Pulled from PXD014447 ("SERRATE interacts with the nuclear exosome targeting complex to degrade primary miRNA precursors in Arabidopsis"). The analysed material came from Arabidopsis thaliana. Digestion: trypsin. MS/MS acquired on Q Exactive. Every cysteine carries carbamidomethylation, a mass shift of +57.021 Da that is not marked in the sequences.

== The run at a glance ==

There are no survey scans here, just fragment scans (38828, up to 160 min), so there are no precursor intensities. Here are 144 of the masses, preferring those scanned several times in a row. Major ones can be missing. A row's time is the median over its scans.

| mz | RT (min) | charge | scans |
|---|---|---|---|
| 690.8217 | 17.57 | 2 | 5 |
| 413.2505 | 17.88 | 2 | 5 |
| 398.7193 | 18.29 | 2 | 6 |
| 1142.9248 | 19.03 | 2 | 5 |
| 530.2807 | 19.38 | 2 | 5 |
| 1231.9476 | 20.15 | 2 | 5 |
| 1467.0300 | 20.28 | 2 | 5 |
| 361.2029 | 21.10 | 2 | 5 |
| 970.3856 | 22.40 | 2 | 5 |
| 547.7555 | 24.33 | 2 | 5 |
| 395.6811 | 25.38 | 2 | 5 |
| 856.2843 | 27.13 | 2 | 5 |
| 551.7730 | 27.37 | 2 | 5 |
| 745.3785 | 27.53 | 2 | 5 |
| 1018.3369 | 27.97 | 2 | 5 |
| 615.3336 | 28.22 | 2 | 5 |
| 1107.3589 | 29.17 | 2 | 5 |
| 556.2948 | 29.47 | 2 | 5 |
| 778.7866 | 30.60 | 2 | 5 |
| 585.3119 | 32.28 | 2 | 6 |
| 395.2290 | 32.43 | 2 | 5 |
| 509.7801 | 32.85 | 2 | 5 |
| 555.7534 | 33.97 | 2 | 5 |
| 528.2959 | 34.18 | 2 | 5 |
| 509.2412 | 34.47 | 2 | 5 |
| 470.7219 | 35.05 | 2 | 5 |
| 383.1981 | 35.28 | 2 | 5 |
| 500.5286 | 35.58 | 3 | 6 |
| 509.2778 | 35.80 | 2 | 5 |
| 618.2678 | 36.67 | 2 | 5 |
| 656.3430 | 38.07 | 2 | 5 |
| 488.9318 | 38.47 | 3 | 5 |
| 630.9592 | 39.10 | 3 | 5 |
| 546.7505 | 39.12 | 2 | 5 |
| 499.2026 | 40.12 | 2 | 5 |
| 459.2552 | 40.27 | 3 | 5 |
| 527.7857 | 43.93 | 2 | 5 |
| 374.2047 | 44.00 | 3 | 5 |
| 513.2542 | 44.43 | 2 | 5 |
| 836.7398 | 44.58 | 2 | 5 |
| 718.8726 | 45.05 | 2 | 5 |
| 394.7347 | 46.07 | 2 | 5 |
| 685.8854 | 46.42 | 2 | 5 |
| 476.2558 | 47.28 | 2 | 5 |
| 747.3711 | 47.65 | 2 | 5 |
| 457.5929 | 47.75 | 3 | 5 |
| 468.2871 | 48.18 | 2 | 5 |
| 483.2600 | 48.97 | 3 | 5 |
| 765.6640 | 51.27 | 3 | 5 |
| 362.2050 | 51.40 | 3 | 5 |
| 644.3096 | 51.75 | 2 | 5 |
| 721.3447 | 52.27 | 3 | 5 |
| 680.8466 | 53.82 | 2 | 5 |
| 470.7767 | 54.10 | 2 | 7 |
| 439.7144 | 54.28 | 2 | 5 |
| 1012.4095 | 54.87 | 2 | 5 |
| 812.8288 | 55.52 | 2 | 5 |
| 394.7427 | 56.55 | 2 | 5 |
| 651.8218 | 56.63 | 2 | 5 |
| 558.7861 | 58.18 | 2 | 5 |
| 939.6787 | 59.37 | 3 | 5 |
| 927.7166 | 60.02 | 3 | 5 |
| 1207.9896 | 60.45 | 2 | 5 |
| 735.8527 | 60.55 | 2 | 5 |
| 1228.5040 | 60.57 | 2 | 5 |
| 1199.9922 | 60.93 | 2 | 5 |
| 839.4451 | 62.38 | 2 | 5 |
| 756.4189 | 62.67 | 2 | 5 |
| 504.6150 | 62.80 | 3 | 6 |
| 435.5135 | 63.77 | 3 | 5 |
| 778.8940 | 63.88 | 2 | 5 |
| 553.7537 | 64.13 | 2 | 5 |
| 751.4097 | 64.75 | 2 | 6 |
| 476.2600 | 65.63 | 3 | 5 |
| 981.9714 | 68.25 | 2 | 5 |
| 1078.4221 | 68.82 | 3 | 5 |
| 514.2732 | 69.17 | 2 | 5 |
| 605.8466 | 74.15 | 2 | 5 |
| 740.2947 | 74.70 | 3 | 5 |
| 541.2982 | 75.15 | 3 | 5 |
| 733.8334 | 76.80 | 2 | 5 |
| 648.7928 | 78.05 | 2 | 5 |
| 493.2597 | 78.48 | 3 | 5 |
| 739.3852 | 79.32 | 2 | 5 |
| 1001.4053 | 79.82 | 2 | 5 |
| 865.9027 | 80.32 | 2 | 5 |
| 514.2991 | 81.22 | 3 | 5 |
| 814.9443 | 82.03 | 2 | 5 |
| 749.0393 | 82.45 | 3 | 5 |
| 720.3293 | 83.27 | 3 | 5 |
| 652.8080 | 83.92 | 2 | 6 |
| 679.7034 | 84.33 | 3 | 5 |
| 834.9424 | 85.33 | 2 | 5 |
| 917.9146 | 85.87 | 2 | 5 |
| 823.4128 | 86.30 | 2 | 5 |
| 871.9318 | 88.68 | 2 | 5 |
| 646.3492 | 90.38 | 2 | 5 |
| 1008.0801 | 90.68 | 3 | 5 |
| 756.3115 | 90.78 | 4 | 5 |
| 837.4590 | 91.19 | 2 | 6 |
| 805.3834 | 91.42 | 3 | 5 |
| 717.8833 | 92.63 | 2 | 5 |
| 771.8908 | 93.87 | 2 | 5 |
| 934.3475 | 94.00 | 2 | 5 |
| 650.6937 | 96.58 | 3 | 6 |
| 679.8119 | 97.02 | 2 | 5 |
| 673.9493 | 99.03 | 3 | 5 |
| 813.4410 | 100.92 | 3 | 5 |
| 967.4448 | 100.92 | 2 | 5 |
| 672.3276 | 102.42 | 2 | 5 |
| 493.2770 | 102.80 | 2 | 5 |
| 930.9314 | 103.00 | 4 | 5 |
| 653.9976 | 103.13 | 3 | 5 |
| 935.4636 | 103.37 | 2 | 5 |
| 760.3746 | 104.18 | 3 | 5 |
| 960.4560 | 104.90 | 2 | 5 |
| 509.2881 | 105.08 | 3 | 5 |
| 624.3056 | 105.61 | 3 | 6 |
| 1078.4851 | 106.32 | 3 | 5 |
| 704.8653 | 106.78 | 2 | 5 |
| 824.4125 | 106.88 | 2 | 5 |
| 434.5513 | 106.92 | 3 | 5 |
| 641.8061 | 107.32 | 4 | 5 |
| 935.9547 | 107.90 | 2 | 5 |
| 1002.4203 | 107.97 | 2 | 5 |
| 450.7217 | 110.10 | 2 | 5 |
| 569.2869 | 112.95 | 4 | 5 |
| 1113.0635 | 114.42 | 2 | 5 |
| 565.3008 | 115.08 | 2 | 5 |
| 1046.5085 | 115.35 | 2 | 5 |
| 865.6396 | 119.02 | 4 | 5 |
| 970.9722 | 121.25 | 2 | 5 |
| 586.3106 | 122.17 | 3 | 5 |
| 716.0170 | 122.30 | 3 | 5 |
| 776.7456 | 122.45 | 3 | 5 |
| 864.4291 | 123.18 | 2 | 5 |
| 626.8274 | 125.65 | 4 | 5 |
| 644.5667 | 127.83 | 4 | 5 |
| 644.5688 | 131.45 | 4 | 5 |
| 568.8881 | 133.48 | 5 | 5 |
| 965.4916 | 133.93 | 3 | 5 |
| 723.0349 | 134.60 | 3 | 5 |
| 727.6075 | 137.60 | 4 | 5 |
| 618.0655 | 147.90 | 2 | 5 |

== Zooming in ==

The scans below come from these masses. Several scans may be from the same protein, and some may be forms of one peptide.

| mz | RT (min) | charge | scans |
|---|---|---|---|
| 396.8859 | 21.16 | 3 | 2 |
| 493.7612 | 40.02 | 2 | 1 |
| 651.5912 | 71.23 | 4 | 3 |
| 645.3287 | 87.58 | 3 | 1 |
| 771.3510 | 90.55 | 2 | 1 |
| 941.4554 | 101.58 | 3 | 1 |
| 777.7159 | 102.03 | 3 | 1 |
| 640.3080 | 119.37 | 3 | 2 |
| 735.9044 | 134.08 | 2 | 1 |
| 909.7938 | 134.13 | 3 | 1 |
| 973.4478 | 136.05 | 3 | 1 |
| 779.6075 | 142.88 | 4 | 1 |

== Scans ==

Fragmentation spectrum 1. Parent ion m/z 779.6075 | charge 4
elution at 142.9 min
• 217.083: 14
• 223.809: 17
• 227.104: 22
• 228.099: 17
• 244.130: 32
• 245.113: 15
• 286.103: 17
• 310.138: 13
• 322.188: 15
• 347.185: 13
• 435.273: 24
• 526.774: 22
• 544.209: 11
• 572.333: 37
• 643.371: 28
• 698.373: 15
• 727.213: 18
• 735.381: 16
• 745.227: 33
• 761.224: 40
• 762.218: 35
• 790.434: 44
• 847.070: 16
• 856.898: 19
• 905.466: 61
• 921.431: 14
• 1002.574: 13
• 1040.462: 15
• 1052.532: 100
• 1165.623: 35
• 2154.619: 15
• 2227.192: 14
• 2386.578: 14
Sequences that fit:
- ASSSEDPETKELEMDDWLFDFAHLFR, probability 0.90
What each peak is: 217.083 [int. SE], 227.104 [int. PE], 228.099 [b3-H2O], 322.188 [y2], 435.273 [y3], 526.774 [y8++], 572.333 [y4], 643.371 [y5], 698.373 [int. PETKEL], 790.434 [y6], 847.070 [y20+++], 856.898 [y13++], 905.466 [y7], 921.431 [y14++], 1052.532 [y8], 1165.623 [y9]

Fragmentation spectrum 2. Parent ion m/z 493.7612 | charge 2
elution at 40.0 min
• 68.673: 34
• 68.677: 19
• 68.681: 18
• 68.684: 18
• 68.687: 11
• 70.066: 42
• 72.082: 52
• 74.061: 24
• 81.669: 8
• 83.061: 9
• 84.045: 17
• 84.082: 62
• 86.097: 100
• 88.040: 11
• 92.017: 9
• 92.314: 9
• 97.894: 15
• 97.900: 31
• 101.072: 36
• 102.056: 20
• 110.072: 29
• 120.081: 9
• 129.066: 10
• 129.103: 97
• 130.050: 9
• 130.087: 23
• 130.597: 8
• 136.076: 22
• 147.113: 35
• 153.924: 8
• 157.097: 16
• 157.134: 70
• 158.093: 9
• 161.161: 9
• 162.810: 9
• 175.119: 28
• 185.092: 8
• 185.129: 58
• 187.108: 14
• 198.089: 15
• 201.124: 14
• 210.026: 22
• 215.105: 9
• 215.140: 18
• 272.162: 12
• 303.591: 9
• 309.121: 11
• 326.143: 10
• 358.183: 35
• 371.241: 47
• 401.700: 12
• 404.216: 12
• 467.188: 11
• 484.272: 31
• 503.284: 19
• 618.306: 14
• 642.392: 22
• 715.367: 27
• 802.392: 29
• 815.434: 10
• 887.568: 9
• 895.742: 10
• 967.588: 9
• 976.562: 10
Sequences that fit:
- ALSPDVQEK, probability 0.99
What each peak is: 70.066 [imm P], 72.082 [imm V], 84.045 [imm E-H2O], 84.082 [imm K-NH3], 86.097 [imm L/I], 88.040 [imm D], 101.072 [imm Q], 102.056 [imm E], 129.103 [y1-H2O], 130.087 [y1-NH3], 147.113 [y1], 157.134 [a2], 185.129 [b2], 272.162 [b3], 358.183 [y6++], 401.700 [y7++], 404.216 [y3], 503.284 [y4], 618.306 [y5], 715.367 [y6], 802.392 [y7]

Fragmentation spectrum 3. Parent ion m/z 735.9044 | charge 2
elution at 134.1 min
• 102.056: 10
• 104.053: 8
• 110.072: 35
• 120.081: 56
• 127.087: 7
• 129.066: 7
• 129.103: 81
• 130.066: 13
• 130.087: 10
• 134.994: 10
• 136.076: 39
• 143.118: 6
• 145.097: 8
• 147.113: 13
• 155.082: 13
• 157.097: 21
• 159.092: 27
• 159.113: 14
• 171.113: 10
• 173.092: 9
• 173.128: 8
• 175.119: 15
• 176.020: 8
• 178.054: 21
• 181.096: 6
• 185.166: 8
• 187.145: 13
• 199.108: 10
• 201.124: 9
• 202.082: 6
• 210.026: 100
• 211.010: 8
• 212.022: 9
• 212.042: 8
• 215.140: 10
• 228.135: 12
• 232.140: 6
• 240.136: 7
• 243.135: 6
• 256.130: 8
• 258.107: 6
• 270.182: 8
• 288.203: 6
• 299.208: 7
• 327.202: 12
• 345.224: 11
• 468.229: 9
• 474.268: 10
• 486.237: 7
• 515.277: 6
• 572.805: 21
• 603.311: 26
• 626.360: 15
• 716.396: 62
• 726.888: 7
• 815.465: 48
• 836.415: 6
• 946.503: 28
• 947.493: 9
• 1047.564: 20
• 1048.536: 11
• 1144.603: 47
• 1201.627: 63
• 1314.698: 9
Sequences that fit:
- GVIGPTMVIEELGR, probability 0.99
What each peak is: 102.056 [imm E], 104.053 [imm M], 127.087 [int. GP-CO], 129.103 [a2], 143.118 [int. IG-CO], 155.082 [int. GP], 157.097 [b2], 171.113 [int. IG], 175.119 [y1], 181.096 [int. PT-H2O], 199.108 [int. PT], 215.140 [int. IE-CO], 232.140 [y2], 243.135 [int. IE], 256.130 [int. GPT], 270.182 [b3], 299.208 [a4], 327.202 [b4], 345.224 [y3], 474.268 [y4], 515.277 [y9-H2O++], 572.805 [y10++], 603.311 [y5], 716.396 [y6], 815.465 [y7], 946.503 [y8], 1144.603 [y10], 1201.627 [y11], 1314.698 [y12]

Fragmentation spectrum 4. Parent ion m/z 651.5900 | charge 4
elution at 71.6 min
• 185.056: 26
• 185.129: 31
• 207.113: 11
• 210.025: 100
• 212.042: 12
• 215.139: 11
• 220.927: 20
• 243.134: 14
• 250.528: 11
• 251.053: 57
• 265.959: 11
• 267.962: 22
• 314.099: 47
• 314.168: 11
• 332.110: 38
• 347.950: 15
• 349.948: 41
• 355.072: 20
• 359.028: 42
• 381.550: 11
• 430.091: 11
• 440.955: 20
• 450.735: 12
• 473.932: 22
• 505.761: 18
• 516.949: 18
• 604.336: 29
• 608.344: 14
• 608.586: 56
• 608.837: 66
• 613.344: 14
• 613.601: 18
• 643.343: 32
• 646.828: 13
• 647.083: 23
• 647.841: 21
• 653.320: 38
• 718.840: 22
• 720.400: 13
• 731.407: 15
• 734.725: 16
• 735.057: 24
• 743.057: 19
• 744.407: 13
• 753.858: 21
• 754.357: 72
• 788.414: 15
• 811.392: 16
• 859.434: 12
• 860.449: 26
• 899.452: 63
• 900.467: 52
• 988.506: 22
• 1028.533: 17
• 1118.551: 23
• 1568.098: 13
Sequences that fit: no reliable match

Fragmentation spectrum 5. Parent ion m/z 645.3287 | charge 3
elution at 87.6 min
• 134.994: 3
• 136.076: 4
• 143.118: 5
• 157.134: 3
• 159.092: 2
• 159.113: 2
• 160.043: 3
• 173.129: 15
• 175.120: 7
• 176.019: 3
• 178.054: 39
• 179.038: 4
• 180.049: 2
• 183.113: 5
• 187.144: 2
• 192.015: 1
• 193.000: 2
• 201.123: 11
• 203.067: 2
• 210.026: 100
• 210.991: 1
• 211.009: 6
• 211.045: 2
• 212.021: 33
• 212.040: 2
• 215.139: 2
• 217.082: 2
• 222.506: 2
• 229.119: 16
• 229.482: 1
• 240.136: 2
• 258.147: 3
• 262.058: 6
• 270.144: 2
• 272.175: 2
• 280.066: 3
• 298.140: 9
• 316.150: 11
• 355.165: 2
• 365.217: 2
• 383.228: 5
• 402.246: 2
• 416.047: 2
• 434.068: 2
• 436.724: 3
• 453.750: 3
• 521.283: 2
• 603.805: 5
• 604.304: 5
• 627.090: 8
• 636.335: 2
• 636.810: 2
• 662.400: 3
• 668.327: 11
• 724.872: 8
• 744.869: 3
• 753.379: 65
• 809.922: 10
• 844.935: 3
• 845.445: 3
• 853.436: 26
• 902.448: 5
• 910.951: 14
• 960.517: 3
Sequences that fit:
- LDSIGLENTEANRQAFR, probability 0.99
What each peak is: 175.120 [y1], 201.123 [a2], 203.067 [int. DS], 229.119 [b2], 240.136 [int. SIG-H2O], 258.147 [int. SIG], 298.140 [b3-H2O], 316.150 [b3], 521.283 [y4], 603.805 [y10++], 604.304 [y10++ isotope], 668.327 [y11++], 724.872 [y12++], 744.869 [y13-NH3++], 753.379 [y13++], 809.922 [y14++], 845.445 [y7-NH3], 853.436 [y15++], 910.951 [y16++]

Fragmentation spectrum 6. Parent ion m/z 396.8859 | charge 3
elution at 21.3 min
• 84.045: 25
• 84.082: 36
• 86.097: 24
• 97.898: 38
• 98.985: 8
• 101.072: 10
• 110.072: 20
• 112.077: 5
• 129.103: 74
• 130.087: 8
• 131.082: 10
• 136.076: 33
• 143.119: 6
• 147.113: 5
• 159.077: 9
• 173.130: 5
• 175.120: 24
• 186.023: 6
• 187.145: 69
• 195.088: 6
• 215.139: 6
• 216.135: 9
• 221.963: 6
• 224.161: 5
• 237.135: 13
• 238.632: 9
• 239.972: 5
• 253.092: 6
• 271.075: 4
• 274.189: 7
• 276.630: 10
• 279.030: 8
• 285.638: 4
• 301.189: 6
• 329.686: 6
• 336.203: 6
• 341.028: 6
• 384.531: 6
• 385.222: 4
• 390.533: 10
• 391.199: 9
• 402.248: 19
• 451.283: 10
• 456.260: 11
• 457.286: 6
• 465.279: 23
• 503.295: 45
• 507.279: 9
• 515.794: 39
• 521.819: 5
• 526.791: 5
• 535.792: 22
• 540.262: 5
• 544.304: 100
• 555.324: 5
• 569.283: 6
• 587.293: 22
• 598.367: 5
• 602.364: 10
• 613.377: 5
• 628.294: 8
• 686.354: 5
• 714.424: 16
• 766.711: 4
Sequences that fit:
- TGSRGQVTQVR, probability 0.99
What each peak is: 84.045 [imm Q-NH3], 101.072 [imm Q], 131.082 [a2], 159.077 [b2], 175.120 [y1], 274.189 [y2], 285.638 [b6-NH3++], 385.222 [y3-NH3], 402.248 [y3], 503.295 [y4], 507.279 [y9-NH3++], 515.794 [y9++], 535.792 [y10-NH3++], 544.304 [y10++], 569.283 [b6-H2O], 587.293 [b6], 602.364 [y5]

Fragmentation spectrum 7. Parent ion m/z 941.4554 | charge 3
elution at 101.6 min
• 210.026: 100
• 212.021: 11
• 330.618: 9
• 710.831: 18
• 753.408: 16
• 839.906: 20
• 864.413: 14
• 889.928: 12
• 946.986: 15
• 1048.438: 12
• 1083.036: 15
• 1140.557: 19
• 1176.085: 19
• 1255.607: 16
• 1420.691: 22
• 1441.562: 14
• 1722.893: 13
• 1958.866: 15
Sequences that fit:
- LAESAADCILTKEPDTDKSDSVGMLR, probability 0.60
What each peak is: 710.831 [y13++], 864.413 [y8], 889.928 [y16++], 1083.036 [y19++], 1140.557 [y20++], 1176.085 [y21++], 1420.691 [y13]

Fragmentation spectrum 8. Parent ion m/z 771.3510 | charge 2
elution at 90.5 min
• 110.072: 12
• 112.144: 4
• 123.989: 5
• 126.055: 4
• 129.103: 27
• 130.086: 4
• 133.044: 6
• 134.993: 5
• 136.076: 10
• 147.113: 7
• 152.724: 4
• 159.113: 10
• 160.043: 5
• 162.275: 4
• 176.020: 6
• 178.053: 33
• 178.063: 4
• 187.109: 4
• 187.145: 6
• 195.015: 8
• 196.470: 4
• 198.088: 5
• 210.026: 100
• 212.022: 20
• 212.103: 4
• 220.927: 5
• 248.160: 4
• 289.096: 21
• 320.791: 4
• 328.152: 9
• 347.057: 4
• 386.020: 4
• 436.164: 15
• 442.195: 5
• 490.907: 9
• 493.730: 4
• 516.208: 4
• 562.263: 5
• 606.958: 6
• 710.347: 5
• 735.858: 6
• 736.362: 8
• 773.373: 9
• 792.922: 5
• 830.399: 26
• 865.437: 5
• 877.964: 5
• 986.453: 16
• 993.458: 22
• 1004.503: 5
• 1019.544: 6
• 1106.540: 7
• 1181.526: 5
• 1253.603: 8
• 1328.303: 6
Sequences that fit:
- CQFLYGPNVQCR, probability 0.90
What each peak is: 133.044 [a1], 136.076 [imm Y], 289.096 [b2], 436.164 [b3], 773.373 [y6], 830.399 [y7], 993.458 [y8], 1106.540 [y9], 1253.603 [y10]

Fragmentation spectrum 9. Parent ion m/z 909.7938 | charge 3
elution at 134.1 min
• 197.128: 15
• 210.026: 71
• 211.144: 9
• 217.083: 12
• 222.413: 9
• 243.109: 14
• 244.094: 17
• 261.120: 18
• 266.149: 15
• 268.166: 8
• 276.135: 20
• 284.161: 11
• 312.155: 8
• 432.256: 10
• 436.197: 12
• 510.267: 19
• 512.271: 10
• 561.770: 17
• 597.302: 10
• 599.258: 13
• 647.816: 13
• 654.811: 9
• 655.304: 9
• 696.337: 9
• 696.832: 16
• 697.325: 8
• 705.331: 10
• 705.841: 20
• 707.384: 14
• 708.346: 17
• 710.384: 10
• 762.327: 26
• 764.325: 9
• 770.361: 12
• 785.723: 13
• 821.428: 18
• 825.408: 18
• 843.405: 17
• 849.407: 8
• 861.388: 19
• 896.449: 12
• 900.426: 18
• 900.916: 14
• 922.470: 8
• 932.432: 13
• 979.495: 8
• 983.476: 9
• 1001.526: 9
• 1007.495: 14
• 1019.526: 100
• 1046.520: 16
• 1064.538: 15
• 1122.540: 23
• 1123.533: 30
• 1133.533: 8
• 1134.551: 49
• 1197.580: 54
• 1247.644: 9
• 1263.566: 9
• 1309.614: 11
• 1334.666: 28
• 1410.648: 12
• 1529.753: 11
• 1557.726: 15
Sequences that fit:
- APGASNVLDASVDPVSIDPSQFQGSLR, probability 0.98
What each peak is: 266.149 [int. PVS-H2O], 284.161 [int. PVS], 312.155 [int. VDP], 432.256 [y4], 510.267 [y9++], 512.271 [int. PVSID], 597.302 [b7], 707.384 [y6], 710.384 [b8], 825.408 [b9], 896.449 [b10], 922.470 [y8], 983.476 [b11], 1001.526 [y9-H2O], 1019.526 [y9], 1064.538 [b12-H2O], 1134.551 [y10], 1197.580 [b13], 1247.644 [y11], 1334.666 [y12]

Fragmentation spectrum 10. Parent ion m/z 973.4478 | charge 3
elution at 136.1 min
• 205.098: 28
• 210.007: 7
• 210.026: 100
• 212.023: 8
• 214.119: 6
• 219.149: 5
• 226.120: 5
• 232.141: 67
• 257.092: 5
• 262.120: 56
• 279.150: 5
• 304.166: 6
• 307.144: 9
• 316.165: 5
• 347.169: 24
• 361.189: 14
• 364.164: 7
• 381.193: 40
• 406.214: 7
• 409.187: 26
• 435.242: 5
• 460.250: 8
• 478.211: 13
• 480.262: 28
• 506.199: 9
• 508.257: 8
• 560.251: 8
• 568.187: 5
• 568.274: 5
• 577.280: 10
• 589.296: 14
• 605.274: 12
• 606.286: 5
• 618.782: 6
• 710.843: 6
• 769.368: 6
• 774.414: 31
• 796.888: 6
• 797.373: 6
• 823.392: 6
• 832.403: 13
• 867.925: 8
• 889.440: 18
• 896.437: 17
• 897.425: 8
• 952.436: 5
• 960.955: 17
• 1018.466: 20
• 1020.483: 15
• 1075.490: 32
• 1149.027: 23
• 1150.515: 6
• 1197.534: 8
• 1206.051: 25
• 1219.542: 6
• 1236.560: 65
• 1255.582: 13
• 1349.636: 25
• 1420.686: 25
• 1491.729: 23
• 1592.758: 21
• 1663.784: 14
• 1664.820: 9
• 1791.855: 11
Sequences that fit:
- GFGFVNFNDEGAATAAISEMDGKELN(deam)GR, probability 0.99
What each peak is: 205.098 [b2], 214.119 [int. VN], 232.141 [y2], 262.120 [b3], 304.166 [int. GFV], 347.169 [y3], 361.189 [int. FVN], 381.193 [a4], 409.187 [b4], 460.250 [y4], 480.262 [a5], 508.257 [b5], 589.296 [y5], 605.274 [b6-NH3], 618.782 [y11++], 710.843 [y13++], 769.368 [b7], 774.414 [y7], 796.888 [y15++], 823.392 [y16-H2O++], 832.403 [y16++], 867.925 [y17++], 889.440 [y8], 896.437 [y18++], 952.436 [y19-NH3++], 960.955 [y19++], 1018.466 [y20++], 1020.483 [y9], 1075.490 [y21++], 1149.027 [y22++], 1197.534 [y23-NH3++], 1206.051 [y23++], 1219.542 [y11-NH3], 1236.560 [y11], 1255.582 [y24++], 1349.636 [y12], 1420.686 [y13], 1491.729 [y14], 1592.758 [y15], 1663.784 [y16], 1791.855 [y18]

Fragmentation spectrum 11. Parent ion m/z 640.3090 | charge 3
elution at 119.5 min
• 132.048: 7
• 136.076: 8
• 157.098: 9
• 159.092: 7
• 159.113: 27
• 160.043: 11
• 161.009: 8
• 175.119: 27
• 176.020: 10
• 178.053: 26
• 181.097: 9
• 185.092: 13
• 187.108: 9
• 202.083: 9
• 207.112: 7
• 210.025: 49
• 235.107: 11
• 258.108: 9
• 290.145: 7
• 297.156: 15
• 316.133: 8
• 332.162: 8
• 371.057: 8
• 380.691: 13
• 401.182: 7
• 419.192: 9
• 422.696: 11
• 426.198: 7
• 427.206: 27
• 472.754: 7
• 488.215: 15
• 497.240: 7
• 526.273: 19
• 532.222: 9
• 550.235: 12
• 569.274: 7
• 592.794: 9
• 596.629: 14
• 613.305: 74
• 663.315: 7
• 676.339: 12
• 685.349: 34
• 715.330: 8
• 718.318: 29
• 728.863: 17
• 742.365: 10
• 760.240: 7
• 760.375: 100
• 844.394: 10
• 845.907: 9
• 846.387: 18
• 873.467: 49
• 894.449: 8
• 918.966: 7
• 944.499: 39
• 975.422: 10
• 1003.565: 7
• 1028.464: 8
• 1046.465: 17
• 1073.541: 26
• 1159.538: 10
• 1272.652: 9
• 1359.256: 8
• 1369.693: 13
Sequences that fit:
- MPSFSPAQEALFSVHDR, probability 0.99
What each peak is: 157.098 [int. PS-CO], 159.113 [int. SV-CO], 175.119 [y1], 185.092 [int. PS], 187.108 [int. SV], 207.112 [int. SF-CO], 235.107 [int. SF], 258.108 [int. QE], 290.145 [y2], 297.156 [int. PAQ], 316.133 [b3], 332.162 [int. PSF], 380.691 [y6++], 419.192 [int. PSFS], 426.198 [int. PAQE], 427.206 [y3], 472.754 [y8++], 497.240 [int. PAQEA], 526.273 [y4], 532.222 [b5-H2O], 550.235 [b5], 592.794 [y10-NH3++], 596.629 [y16+++], 613.305 [y5], 676.339 [y12-H2O++], 685.349 [y12++], 718.318 [b7], 728.863 [y13++], 742.365 [y6-H2O], 760.375 [y6], 845.907 [y15++], 846.387 [b8], 873.467 [y7], 894.449 [y16++], 944.499 [y8], 975.422 [b9], 1028.464 [b10-H2O], 1046.465 [b10], 1073.541 [y9], 1159.538 [b11], 1272.652 [y11], 1369.693 [y12]

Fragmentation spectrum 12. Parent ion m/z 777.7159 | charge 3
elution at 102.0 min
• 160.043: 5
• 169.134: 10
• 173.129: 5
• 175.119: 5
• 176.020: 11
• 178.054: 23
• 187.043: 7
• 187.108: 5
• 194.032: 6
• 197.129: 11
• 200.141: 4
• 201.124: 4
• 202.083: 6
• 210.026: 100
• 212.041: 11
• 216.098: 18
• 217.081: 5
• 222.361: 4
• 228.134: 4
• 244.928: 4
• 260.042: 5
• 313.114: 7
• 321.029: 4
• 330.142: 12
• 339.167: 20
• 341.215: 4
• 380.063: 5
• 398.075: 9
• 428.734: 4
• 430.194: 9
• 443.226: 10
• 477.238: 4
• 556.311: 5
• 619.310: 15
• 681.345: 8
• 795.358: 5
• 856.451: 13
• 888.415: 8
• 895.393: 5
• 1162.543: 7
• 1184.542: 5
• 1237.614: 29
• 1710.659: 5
Sequences that fit:
- SQNLLSSSGGYPAGSLMSHAGGPR, probability 0.90
What each peak is: 175.119 [y1], 202.083 [int. SGG], 216.098 [b2], 313.114 [b3-NH3], 330.142 [b3], 443.226 [b4], 556.311 [b5], 619.310 [y13++], 681.345 [y7], 795.358 [y8-NH3], 888.415 [y19++], 1237.614 [y13]

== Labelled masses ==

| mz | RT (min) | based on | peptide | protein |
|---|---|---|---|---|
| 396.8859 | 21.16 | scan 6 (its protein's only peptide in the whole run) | TGSRGQVTQVR | RPS28A (or a close relative) (rests on one peptide) |
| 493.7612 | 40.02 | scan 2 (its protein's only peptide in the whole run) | ALSPDVQEK | MES14 (or a close relative) (rests on one peptide) |
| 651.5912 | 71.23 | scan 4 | no label | - |
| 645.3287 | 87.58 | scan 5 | LDSIGLENTEANRQAFR | FBA2 |
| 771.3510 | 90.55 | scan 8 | CQFLYGPNVQCR | Peptidase A1 domain-containing protein (A0A178VK55) |
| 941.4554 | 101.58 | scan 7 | LAESAADCILTKEPDTDKSDSVGMLR (uncertain) | CLMP1, if the peptide is right |
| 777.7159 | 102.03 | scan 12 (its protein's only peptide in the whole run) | SQNLLSSSGGYPAGSLMSHAGGPR | Uncharacterized protein F8M21_160 (Q9LXF5) (rests on one peptide) |
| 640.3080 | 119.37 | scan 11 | MPSFSPAQEALFSVHDR | RCF3 |
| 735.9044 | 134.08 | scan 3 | GVIGPTMVIEELGR | ENHANCED DISEASE RESISTANCE protein (DUF1336) (F4JYC1) |
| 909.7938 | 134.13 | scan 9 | APGASNVLDASVDPVSIDPSQFQGSLR | ENHANCED DISEASE RESISTANCE protein (DUF1336) (F4JYC1) |
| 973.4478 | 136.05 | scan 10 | GFGFVNFNDEGAATAAISEMDGKELN(deam)GR | RBG2 |
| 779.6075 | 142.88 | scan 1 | ASSSEDPETKELEMDDWLFDFAHLFR | CLMP1 |

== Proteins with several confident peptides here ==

- Scans 3 and 9: 2 peptides of ENHANCED DISEASE RESISTANCE protein (DUF1336) (At5g35180, F4JYC1). These scans cover residues 108-121 and 559-585 of its 811 residues.